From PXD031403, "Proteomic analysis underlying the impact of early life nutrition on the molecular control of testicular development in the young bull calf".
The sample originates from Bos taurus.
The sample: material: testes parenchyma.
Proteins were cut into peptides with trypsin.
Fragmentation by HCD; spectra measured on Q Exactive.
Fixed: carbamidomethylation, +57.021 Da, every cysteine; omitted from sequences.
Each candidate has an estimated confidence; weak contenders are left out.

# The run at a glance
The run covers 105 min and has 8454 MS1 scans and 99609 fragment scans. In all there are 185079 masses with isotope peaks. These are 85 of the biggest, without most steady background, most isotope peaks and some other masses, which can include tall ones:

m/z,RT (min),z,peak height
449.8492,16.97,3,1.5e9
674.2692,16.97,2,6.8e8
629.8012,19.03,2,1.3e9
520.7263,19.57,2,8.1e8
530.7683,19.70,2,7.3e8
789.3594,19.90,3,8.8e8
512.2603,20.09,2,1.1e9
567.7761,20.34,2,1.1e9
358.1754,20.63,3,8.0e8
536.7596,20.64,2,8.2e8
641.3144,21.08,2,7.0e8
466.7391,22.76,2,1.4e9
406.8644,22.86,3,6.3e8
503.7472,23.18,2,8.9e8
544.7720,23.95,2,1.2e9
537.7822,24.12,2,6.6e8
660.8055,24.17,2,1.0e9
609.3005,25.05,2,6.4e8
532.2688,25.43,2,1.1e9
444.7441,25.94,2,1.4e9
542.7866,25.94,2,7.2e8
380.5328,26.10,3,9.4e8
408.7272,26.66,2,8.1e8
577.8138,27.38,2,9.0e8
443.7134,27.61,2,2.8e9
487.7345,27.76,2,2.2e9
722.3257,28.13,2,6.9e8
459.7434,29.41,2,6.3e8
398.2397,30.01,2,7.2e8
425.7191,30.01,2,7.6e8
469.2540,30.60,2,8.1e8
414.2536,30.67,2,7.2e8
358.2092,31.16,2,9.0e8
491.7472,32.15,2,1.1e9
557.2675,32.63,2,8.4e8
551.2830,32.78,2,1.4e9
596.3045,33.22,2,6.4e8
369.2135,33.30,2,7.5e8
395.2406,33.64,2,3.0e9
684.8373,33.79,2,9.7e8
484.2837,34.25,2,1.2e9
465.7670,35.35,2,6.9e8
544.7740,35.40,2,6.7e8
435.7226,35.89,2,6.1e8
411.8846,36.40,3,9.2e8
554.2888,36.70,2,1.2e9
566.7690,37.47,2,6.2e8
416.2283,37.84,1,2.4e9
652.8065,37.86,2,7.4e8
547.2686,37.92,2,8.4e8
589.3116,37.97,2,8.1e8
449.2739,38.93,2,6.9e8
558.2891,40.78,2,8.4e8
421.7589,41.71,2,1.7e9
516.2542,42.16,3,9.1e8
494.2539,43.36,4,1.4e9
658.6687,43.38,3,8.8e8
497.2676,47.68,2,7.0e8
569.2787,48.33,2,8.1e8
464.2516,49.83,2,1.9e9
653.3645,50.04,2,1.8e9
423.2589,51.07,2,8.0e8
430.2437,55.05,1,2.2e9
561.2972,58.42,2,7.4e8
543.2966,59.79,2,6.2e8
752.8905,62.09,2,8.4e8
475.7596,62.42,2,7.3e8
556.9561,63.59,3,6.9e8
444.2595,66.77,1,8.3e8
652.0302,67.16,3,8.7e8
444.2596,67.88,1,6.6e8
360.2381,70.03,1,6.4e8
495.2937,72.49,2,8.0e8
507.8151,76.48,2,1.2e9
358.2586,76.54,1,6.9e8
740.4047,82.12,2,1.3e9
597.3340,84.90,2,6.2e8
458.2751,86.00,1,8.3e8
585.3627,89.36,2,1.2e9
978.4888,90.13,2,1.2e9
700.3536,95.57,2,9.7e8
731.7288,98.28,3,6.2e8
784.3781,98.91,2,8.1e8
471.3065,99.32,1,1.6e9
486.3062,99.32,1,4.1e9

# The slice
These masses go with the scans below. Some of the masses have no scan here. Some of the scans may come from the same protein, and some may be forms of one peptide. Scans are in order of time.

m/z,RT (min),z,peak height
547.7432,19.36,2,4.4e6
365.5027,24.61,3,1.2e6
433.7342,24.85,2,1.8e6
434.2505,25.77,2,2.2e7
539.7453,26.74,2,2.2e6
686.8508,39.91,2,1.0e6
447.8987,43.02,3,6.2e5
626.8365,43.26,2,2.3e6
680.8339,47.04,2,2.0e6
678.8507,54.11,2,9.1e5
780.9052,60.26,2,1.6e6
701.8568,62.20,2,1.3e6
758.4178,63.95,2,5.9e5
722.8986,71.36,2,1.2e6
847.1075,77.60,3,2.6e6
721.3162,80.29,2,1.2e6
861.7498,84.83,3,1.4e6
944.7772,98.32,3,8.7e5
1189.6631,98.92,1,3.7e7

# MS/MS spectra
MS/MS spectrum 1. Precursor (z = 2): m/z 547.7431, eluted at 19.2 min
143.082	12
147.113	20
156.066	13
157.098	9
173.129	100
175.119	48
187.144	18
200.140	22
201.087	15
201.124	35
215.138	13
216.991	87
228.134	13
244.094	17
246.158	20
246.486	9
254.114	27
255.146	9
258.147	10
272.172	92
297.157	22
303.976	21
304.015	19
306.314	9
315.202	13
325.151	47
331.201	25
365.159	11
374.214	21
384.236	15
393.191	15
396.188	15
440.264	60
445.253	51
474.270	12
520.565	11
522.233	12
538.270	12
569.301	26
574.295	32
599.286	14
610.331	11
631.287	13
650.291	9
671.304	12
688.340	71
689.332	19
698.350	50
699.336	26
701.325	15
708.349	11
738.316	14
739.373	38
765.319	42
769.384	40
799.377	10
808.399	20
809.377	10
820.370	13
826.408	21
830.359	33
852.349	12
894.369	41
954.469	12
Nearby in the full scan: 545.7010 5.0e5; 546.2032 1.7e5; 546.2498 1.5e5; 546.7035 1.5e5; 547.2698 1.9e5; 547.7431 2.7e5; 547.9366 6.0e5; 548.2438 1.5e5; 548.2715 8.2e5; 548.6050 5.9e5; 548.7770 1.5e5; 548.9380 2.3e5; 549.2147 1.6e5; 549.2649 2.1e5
Interpretation: SLEDQEAM(+15.99)R, very high, 99%
Protein: Nestin (NES, A0AAA9SDR8)
Labelled peaks:
* 173.13 = a2
* 175.12 = y1
* 201.12 = b2
* 393.19 = y3
* 522.23 = y4
* 650.29 = y5
* 701.33 = y6-CH4SO
* 765.32 = y6
* 830.36 = y7-CH4SO
* 894.37 = y7

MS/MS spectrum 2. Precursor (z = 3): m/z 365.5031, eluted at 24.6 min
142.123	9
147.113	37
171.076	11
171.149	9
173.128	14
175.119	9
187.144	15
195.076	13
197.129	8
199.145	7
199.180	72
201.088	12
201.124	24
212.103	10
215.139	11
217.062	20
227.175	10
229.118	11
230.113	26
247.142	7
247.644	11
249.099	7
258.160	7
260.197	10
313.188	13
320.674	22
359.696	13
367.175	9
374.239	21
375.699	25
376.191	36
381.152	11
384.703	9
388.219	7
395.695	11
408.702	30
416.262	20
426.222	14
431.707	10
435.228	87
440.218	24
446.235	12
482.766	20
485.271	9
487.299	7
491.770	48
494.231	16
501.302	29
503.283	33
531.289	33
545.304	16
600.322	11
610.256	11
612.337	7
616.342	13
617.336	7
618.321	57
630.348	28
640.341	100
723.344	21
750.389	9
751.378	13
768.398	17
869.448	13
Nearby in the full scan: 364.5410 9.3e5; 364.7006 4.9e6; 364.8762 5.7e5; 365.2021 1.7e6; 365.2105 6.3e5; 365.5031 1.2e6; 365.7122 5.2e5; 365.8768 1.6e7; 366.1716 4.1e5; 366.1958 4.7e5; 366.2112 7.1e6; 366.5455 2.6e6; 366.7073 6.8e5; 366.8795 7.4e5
Interpretation: ESCSSHFLK, high, 90%
Protein: Coiled-coil-helix-coiled-coil-helix domain-containing protein 7 (CHCHD7, Q17Q91)
Labelled peaks:
* 147.11 = y1
* 260.20 = y2
* 359.70 = y6++
Likely interfering peptide: LLTQHENIK, charge 3, m/z 365.88; its peaks: b2 227.18, y3 374.24, y4 503.28, y5 640.34, y6 768.40, y7 869.45

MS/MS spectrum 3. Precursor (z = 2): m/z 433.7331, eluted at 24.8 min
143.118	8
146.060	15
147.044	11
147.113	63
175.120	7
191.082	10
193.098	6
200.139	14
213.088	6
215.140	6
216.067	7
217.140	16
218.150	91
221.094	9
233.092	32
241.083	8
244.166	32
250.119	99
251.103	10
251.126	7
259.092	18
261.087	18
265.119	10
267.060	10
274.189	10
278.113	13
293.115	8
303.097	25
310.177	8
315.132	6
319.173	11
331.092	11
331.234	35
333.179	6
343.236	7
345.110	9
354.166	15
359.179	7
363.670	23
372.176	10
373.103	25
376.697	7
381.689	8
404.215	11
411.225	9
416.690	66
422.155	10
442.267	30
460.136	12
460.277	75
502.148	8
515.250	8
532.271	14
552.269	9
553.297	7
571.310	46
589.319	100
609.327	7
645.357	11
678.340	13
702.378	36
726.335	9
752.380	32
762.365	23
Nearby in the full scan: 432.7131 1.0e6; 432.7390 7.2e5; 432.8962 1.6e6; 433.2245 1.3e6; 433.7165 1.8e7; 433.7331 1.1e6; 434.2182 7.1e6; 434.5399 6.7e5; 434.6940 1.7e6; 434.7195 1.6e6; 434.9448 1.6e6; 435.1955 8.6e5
Interpretation: unknown

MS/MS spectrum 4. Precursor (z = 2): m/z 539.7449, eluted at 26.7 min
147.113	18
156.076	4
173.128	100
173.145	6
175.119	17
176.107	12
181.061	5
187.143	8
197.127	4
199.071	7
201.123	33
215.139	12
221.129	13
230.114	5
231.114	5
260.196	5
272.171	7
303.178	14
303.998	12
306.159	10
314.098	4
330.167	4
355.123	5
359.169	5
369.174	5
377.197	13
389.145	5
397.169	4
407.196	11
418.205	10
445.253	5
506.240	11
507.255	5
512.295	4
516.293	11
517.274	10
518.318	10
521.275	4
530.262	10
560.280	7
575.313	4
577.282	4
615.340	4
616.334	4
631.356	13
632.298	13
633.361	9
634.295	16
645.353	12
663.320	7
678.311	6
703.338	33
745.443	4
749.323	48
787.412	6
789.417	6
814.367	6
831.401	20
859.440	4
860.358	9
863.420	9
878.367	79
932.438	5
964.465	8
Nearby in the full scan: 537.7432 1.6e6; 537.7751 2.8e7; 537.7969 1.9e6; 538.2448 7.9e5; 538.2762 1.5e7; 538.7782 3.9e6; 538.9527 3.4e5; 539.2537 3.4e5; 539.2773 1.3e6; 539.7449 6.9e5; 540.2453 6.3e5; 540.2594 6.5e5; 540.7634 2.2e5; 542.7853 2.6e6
Against scan 1, this peptide measures about 16.00 Da lighter. The peaks in common include that scan's b2 and y1. Moved by the same mass: that scan's y3 to 377.20, y4 to 506.24, y5 to 634.30, y6 to 749.32, y7 to 878.37.
Interpretation: SLEDQEAMR, very high, 99%
Protein: Nestin (NES, A0AAA9SDR8)
Labelled peaks:
* 173.13 = a2
* 175.12 = y1
* 201.12 = b2
* 306.16 = y2
* 330.17 = b3
* 377.20 = y3
* 506.24 = y4
* 634.30 = y5
* 749.32 = y6
* 860.36 = y7-H2O
* 878.37 = y7

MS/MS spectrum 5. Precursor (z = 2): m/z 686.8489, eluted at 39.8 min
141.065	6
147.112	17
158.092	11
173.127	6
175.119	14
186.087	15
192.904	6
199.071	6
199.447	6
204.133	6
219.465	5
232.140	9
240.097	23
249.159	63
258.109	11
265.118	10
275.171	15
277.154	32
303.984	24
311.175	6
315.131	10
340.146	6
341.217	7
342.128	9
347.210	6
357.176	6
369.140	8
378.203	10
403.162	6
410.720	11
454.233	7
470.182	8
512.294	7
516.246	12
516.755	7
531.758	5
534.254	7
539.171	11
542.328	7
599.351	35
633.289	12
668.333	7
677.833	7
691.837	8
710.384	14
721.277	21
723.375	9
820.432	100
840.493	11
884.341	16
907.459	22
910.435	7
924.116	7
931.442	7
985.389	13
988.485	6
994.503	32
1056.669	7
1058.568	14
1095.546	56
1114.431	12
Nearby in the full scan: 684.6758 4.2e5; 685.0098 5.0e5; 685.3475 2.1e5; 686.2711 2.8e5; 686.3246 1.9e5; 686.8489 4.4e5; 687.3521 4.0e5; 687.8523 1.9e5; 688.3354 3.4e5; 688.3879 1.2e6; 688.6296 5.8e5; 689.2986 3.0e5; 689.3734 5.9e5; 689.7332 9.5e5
Interpretation: NAEAM(+15.99)LQGPGLAGK, very high, 99%
Protein: FLII actin remodeling protein (FLII, A0AAA9TV36)
Labelled peaks:
* 147.11 = y1
* 158.09 = a2
* 186.09 = b2
* 204.13 = y2
* 275.17 = y3
* 315.13 = b3
* 369.14 = b4-NH3
* 542.33 = y6
* 599.35 = y7
* 677.83 = precursor-H2O++
* 710.38 = y8-NH3
* 840.49 = y9
* 1058.57 = y11

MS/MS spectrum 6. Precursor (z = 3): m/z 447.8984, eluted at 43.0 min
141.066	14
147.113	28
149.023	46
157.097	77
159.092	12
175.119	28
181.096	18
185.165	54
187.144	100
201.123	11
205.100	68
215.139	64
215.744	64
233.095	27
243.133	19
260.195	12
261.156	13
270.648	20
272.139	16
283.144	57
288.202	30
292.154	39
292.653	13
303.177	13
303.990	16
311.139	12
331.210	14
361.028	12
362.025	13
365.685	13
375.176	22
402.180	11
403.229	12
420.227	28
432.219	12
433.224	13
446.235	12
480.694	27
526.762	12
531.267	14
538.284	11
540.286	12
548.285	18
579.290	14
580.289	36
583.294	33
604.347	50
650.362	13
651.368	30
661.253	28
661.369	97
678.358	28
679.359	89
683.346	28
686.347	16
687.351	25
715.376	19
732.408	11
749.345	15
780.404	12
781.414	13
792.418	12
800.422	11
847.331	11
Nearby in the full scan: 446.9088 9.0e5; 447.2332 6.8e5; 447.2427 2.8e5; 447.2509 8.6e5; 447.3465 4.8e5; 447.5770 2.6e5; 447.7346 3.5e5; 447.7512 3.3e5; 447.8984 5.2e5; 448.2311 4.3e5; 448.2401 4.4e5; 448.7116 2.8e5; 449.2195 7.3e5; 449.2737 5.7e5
Interpretation: LVELLM(+15.99)HNDNK, low, 60% or anything else, low, 40%
Protein: Importin subunit alpha-7 (KPNA6, Q0V7M0), if the peptide is right
Labelled peaks:
* 147.11 = y1
* 185.17 = a2
* 261.16 = y2

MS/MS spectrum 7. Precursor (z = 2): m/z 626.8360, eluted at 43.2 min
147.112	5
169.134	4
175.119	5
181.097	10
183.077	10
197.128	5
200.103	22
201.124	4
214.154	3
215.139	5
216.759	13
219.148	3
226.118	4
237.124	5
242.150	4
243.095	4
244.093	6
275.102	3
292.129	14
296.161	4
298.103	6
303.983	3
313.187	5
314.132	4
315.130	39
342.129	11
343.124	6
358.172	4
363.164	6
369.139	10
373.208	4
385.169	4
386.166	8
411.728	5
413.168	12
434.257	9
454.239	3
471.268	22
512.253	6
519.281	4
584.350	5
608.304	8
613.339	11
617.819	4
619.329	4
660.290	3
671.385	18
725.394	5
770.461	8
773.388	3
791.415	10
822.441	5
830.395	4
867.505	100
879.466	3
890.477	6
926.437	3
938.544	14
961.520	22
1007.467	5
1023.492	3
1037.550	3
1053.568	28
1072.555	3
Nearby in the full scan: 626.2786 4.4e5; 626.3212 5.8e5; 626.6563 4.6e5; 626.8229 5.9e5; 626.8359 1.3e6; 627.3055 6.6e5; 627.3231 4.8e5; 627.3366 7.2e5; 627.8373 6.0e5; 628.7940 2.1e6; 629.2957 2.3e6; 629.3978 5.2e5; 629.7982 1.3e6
Interpretation: AQDAPVSLPQAR, very high, 99%
Protein: Nestin (NES, A0AAA9SDR8)
Labelled peaks:
* 169.13 = internal PV-CO
* 175.12 = y1
* 183.08 = b2-NH3
* 197.13 = internal PV
* 200.10 = b2
* 201.12 = internal SL
* 226.12 = internal PQ
* 244.09 = internal QD
* 298.10 = b3-NH3
* 315.13 = b3
* 358.17 = a4
* 369.14 = b4-NH3
* 386.17 = b4
* 434.26 = y8++
* 454.24 = y4-NH3
* 471.27 = y4
* 584.35 = y5
* 671.39 = y6
* 867.51 = y8
* 938.54 = y9
* 1053.57 = y10

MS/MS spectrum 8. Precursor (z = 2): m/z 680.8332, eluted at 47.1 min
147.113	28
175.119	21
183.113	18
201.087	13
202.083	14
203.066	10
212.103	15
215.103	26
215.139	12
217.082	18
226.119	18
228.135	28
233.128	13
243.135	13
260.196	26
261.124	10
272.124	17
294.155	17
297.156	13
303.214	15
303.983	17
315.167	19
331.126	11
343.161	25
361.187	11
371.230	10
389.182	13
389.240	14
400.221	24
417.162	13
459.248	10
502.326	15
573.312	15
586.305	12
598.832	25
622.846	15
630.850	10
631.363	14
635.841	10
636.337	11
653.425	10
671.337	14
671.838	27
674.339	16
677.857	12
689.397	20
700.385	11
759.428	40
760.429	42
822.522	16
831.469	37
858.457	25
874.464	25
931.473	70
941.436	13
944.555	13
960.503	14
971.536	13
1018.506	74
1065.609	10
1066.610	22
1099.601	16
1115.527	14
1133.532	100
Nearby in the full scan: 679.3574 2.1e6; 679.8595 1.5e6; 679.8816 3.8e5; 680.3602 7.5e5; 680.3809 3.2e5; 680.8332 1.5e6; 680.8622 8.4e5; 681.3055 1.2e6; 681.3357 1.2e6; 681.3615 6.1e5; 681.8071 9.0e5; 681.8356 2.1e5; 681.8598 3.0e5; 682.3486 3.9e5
Interpretation: AGVDSGDGAELELK, very high, 99%
Protein: Nestin (NES, A0AAA9SDR8)
Labelled peaks:
* 147.11 = y1
* 228.14 = b3
* 260.20 = y2
* 272.12 = internal GVD
* 315.17 = a4
* 343.16 = b4
* 371.23 = y3-H2O
* 389.24 = y3
* 502.33 = y4
* 631.36 = y5
* 671.84 = precursor-H2O++
* 759.43 = y7
* 874.46 = y8
* 931.47 = y9
* 1018.51 = y10
* 1115.53 = y11-H2O
* 1133.53 = y11
Likely interfering peptide: SEAELAAALSDKR, charge 2, m/z 680.86; its peaks: y1 175.12, b2 217.08, y2 303.21, b4 417.16, y6 689.40, y7 760.43, y8 831.47, y9 944.56

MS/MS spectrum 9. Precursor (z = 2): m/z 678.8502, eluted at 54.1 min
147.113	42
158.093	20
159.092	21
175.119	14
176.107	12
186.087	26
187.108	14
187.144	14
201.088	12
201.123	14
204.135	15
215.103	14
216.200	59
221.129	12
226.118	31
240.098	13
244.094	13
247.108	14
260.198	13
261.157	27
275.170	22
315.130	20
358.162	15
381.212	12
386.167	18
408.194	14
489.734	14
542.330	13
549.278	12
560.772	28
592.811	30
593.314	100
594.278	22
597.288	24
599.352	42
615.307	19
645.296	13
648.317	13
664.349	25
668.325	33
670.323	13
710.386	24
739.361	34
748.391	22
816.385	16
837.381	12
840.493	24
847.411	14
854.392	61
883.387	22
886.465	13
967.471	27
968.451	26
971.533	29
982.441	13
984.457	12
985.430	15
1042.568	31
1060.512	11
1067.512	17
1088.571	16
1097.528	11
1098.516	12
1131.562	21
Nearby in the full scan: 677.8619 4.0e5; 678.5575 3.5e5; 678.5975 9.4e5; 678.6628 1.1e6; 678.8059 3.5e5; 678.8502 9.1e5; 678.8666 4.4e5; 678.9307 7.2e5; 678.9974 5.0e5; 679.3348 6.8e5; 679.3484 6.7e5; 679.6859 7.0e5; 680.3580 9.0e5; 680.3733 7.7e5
Against scan 5, this peptide measures about 16.00 Da lighter. Recurring here: that scan's b2, b3, y1, y2, y3, y6, y7 and y9. Moved by the same mass: that scan's y11 to 1042.57.
Interpretation: NAEAMLQGPGLAGK, very high, 99%
Protein: FLII actin remodeling protein (FLII, A0AAA9TV36)
Labelled peaks:
* 147.11 = y1
* 158.09 = a2
* 186.09 = b2
* 187.11 = y2-NH3
* 204.14 = y2
* 275.17 = y3
* 315.13 = b3
* 386.17 = b4
* 542.33 = y6
* 599.35 = y7
* 710.39 = y8-NH3
* 840.49 = y9
* 971.53 = y10
* 1042.57 = y11

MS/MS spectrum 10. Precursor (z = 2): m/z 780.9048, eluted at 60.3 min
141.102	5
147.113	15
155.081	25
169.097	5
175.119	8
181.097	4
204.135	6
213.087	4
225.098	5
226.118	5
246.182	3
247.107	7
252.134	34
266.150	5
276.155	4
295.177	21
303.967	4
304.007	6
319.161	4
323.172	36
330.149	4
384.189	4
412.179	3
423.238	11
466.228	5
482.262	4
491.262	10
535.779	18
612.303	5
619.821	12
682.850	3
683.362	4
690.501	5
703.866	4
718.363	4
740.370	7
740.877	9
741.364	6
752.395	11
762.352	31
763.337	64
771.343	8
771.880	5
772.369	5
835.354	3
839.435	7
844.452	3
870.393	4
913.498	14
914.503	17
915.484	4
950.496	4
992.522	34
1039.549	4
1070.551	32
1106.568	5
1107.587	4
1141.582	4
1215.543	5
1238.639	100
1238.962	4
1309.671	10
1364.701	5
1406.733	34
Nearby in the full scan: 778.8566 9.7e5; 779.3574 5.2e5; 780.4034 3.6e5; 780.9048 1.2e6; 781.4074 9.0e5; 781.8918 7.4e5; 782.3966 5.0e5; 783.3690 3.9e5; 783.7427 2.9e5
Interpretation: GPPAPAPEVEELAQR, very high, 99%
Protein: Nestin (NES, A0AAA9SDR8)
Labelled peaks:
* 141.10 = internal PA-CO
* 155.08 = b2
* 169.10 = internal PA
* 175.12 = y1
* 252.13 = b3
* 266.15 = internal PPA
* 295.18 = a4
* 323.17 = b4
* 491.26 = b6
* 535.78 = y9++
* 619.82 = y11++
* 703.87 = y13++
* 752.40 = y14++
* 844.45 = y7
* 1070.55 = y9
* 1141.58 = y10
* 1238.64 = y11
* 1309.67 = y12
* 1406.73 = y13

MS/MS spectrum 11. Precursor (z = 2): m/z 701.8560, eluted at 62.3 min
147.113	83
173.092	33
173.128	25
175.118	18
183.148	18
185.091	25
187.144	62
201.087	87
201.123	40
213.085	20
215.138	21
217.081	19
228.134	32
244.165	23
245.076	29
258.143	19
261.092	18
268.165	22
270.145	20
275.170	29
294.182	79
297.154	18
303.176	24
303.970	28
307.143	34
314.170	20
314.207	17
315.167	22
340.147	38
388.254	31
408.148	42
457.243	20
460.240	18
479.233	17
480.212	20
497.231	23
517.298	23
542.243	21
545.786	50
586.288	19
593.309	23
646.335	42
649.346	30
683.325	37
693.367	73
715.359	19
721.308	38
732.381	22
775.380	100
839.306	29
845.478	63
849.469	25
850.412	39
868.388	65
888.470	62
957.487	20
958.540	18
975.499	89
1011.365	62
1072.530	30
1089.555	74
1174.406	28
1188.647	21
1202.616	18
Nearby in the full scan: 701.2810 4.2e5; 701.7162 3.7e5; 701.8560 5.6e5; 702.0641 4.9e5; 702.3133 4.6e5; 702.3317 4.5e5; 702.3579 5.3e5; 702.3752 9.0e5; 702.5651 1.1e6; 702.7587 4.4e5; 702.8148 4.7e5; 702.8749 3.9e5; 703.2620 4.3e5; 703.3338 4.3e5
Interpretation: EALNSLEEEIQK, very high, 99%
Protein: Nestin (NES, A0AAA9SDR8)
Labelled peaks:
* 147.11 = y1
* 173.09 = a2
* 201.09 = b2
* 258.14 = y2-NH3
* 275.17 = y2
* 297.15 = internal LNS-H2O
* 314.17 = b3
* 315.17 = internal LNS
* 388.25 = y3
* 497.23 = b5-H2O
* 517.30 = y4
* 593.31 = y10-NH3++
* 646.34 = y5
* 775.38 = y6
* 868.39 = b8-H2O
* 888.47 = y7
* 957.49 = y8-H2O
* 975.50 = y8
* 1072.53 = y9-NH3
* 1089.56 = y9
* 1202.62 = y10

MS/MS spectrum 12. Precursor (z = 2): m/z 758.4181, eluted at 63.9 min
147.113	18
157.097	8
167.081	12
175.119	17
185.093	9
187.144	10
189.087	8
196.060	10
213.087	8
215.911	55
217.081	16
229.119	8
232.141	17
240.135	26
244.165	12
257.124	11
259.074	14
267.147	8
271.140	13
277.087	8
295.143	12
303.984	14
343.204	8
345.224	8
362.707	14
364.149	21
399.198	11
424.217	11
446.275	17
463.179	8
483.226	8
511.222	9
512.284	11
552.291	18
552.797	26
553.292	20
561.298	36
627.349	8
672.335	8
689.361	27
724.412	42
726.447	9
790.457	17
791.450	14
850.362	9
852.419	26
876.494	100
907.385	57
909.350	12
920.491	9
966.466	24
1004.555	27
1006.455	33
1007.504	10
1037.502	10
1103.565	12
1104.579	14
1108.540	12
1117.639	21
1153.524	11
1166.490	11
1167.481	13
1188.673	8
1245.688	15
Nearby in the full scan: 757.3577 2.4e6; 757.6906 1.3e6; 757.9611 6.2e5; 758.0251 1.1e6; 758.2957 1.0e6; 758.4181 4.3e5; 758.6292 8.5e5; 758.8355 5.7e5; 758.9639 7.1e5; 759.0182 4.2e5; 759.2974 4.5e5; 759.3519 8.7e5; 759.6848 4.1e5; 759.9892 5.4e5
Interpretation: AAQGALQPSLYQIR, high, 90%
Protein: FLII actin remodeling protein (FLII, A0AAA9TV36)
Labelled peaks:
* 175.12 = y1
* 257.12 = internal AQG
* 271.14 = b3
* 399.20 = b5
* 512.28 = b6
* 876.49 = y7
* 920.49 = b10-NH3
* 1004.56 = y8
* 1117.64 = y9
* 1188.67 = y10
* 1245.69 = y11
Likely interfering peptide: TDFFVGGEEGMAEK, charge 2, m/z 758.84; its peaks: y1 147.11, b2 217.08, b3 364.15, b4 511.22, y8 850.36, y9 907.39, y10 1006.46, y11 1153.52

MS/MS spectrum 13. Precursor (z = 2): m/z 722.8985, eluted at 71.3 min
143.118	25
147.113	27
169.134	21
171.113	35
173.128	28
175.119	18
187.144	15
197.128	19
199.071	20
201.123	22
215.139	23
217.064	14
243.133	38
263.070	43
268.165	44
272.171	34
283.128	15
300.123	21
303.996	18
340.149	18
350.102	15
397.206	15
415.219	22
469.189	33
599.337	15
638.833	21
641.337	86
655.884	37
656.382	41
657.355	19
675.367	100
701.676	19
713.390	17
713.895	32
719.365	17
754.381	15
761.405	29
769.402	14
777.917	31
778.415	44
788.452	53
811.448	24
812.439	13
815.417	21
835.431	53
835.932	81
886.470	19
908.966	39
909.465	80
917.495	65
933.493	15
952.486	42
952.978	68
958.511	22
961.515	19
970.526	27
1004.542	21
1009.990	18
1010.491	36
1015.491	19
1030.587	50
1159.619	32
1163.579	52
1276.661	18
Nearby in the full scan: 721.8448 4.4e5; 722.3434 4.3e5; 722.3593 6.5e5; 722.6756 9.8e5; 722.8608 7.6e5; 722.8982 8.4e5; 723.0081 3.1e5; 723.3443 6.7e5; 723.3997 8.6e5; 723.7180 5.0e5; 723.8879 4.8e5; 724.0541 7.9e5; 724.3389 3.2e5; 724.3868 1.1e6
Interpretation: ATIELELPTTTQK, very high, 99%
Protein: Protein phosphatase 1 regulatory subunit 21 (PPP1R21, A5D7H6)
Labelled peaks:
* 147.11 = y1
* 268.17 = b3-H2O
* 397.21 = b4-H2O
* 415.22 = b4
* 675.37 = y6
* 713.90 = precursor-H2O++
* 788.45 = y7
* 917.50 = y8
* 1030.59 = y9
* 1159.62 = y10

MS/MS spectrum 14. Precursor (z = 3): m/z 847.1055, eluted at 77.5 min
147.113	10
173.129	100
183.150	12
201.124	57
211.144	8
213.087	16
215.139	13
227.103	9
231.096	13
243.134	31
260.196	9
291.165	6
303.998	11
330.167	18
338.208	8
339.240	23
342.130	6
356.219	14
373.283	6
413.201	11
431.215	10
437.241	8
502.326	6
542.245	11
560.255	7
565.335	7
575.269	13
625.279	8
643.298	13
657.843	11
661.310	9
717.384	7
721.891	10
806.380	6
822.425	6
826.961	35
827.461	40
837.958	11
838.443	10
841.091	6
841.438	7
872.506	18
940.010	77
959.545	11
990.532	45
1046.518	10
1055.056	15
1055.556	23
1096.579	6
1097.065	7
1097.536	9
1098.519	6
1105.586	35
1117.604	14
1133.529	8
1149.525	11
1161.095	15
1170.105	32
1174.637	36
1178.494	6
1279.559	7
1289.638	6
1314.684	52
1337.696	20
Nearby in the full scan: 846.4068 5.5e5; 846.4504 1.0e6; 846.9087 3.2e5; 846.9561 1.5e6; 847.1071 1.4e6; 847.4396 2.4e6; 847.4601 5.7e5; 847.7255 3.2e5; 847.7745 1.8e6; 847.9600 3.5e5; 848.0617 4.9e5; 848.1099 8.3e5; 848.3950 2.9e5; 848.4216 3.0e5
Interpretation: SLETETPEPLKPTEEENLEILK, very high, 99%
Protein: Nestin (NES, A0AAA9SDR8)
Labelled peaks:
* 147.11 = y1
* 173.13 = a2
* 183.15 = internal PL-CO
* 201.12 = b2
* 211.14 = internal PL
* 213.09 = internal ET-H2O
* 215.14 = internal LE-CO
* 227.10 = internal PE
* 231.10 = internal ET
* 243.13 = internal LE
* 260.20 = y2
* 330.17 = b3
* 338.21 = internal LEI-H2O
* 339.24 = internal PLK
* 356.22 = internal LEI
* 373.28 = y3
* 413.20 = b4-H2O
* 431.22 = b4
* 437.24 = internal PEPL
* 502.33 = y4
* 542.25 = b5-H2O
* 560.26 = b5
* 565.34 = internal PEPLK
* 643.30 = b6-H2O
* 657.84 = y11++
* 661.31 = b6
* 721.89 = y12++
* 826.96 = y14++
* 827.46 = y14++ 13C
* 841.44 = precursor-NH3+++
* 940.01 = y16++
* 990.53 = y17++
* 1055.06 = y18++
* 1055.56 = y18++ 13C
* 1096.58 = y19-H2O++
* 1097.07 = y19-NH3++
* 1097.54 = b10
* 1105.59 = y19++
* 1161.10 = y20-H2O++
* 1170.11 = y20++
* 1314.68 = y11

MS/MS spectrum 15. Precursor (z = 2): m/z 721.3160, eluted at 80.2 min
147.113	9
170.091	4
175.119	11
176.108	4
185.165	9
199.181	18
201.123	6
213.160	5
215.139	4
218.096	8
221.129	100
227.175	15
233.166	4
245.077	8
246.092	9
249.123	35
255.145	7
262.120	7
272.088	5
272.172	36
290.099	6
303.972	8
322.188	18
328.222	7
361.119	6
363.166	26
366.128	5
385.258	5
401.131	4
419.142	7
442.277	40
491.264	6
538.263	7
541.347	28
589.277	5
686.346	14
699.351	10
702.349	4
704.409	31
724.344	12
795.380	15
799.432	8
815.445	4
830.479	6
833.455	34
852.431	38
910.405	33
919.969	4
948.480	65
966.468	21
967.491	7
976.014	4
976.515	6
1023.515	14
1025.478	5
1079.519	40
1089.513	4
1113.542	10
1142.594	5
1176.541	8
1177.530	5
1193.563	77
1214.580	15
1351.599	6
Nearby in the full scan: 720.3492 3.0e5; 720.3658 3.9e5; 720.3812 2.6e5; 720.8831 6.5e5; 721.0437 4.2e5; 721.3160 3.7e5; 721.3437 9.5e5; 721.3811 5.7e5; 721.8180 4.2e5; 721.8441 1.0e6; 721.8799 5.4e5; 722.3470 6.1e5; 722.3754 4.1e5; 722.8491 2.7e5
Interpretation: SSDELDAWTDFR, high, 90%
Protein: Forkhead box protein O1 (FOXO3, F1N4K5)
Labelled peaks:
* 175.12 = y1
* 272.09 = b3-H2O
* 290.10 = b3
* 322.19 = y2
* 401.13 = b4-H2O
* 419.14 = b4
* 538.26 = y4
* 724.34 = y5
* 795.38 = y6
* 910.41 = y7
Likely interfering peptide: TFNMDEYVGLPR, charge 2, m/z 721.34; its peaks: b2 249.12, y2 272.17, b3 363.17, y3 385.26, y4 442.28, y5 541.35, y6 704.41, y7 833.46, y8 948.48, y9 1079.52, y10 1193.56

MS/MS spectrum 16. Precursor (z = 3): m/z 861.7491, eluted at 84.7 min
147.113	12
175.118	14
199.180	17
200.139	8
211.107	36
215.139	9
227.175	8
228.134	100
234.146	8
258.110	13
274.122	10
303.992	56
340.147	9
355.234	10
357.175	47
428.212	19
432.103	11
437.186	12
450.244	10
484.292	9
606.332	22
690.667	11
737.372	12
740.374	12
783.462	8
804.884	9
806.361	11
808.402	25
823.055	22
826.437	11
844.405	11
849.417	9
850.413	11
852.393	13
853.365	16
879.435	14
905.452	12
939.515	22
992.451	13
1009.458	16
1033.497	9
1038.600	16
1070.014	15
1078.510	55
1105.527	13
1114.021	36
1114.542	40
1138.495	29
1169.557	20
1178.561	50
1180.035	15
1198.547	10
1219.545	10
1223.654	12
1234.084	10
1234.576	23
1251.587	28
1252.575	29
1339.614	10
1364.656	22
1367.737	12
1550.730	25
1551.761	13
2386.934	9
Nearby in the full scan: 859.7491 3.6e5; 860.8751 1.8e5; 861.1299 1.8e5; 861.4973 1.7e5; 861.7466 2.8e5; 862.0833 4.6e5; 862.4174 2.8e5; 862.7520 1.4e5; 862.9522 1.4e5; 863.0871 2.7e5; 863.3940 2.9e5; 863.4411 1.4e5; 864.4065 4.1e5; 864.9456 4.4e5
Interpretation: VQEAPIEEHWIIECNEGVFQR, very high, 99%
Protein: Guanidinoacetate N-methyltransferase (GAMT, Q2TBQ3)
Labelled peaks:
* 175.12 = y1
* 199.18 = internal II-CO
* 200.14 = a2
* 211.11 = b2-NH3
* 227.18 = internal II
* 228.13 = b2
* 258.11 = internal QE
* 340.15 = b3-NH3
* 357.18 = b3
* 428.21 = b4
* 450.24 = y3
* 606.33 = y5
* 844.41 = y13++
* 849.42 = y7
* 1009.46 = y8
* 1033.50 = b9
* 1070.01 = y17-NH3++
* 1078.51 = y17++
* 1105.53 = y18-NH3++
* 1114.02 = y18++
* 1138.50 = y9
* 1169.56 = y19-H2O++
* 1178.56 = y19++
* 1234.08 = y20-NH3++
* 1234.58 = y20-NH3++ 13C
* 1251.59 = y10
* 1364.66 = y11
* 1550.73 = y12

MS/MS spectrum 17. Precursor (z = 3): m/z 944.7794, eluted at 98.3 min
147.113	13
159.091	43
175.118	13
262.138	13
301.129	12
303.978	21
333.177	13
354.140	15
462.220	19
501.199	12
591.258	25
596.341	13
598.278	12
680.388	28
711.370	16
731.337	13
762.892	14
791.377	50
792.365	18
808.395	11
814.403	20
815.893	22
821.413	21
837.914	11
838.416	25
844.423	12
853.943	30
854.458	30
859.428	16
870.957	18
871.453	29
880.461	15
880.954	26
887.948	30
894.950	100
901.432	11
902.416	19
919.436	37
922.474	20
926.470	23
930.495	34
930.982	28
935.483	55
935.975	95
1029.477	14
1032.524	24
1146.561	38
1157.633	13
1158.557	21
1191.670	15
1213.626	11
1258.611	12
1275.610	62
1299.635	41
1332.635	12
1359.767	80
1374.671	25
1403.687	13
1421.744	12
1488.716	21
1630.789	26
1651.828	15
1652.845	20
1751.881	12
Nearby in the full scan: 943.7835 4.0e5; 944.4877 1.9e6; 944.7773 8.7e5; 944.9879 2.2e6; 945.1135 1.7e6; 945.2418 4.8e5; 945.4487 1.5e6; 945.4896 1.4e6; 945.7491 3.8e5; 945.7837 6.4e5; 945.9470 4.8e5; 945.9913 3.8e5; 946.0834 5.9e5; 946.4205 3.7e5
Interpretation: ENQESLGSLAEWNVENLQSLEEADK, very high, 99%
Protein: Nestin (NES, A0AAA9SDR8)
Labelled peaks:
* 147.11 = y1
* 159.09 = immonium W
* 262.14 = y2
* 333.18 = y3
* 354.14 = b3-H2O
* 462.22 = y4
* 501.20 = b4
* 591.26 = y5
* 791.38 = y7
* 837.91 = y14++
* 901.43 = y8-H2O
* 902.42 = y15++
* 919.44 = y8
* 1029.48 = b10
* 1032.52 = y9
* 1146.56 = y10
* 1275.61 = y11
* 1374.67 = y12
* 1488.72 = y13

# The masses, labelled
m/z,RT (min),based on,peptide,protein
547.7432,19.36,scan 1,SLEDQEAM(+15.99)R,NES
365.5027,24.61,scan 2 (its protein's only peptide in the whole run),ESCSSHFLK,CHCHD7 (rests on one peptide)
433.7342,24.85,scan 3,not assigned,-
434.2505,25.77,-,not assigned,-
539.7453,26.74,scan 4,SLEDQEAMR,NES
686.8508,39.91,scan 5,NAEAM(+15.99)LQGPGLAGK,FLII
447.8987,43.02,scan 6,LVELLM(+15.99)HNDNK (uncertain),"KPNA6, if the peptide is right"
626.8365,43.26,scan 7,AQDAPVSLPQAR,NES
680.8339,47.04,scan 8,AGVDSGDGAELELK,NES
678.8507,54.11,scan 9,NAEAMLQGPGLAGK,FLII
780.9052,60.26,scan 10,GPPAPAPEVEELAQR,NES
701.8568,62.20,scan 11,EALNSLEEEIQK,NES
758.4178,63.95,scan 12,AAQGALQPSLYQIR,FLII
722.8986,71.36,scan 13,ATIELELPTTTQK,PPP1R21
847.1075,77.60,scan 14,SLETETPEPLKPTEEENLEILK,NES
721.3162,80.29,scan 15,SSDELDAWTDFR,FOXO3
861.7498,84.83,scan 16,VQEAPIEEHWIIECNEGVFQR,GAMT
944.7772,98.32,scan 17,ENQESLGSLAEWNVENLQSLEEADK,NES
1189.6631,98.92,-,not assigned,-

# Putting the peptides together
- Scans 1, 4, 7, 8, 10, 11, 14 and 17: 7 peptides of Nestin (NES, A0AAA9SDR8). These scans cover residues 167-181, 407-418, 545-556, 821-829, 1008-1029, 1055-1079 and 1138-1151 of its 1787 residues.
- Scans 5, 9 and 12: 2 peptides of FLII actin remodeling protein (FLII, A0AAA9TV36). These scans cover residues 837-850 and 1034-1047 of its 1256 residues.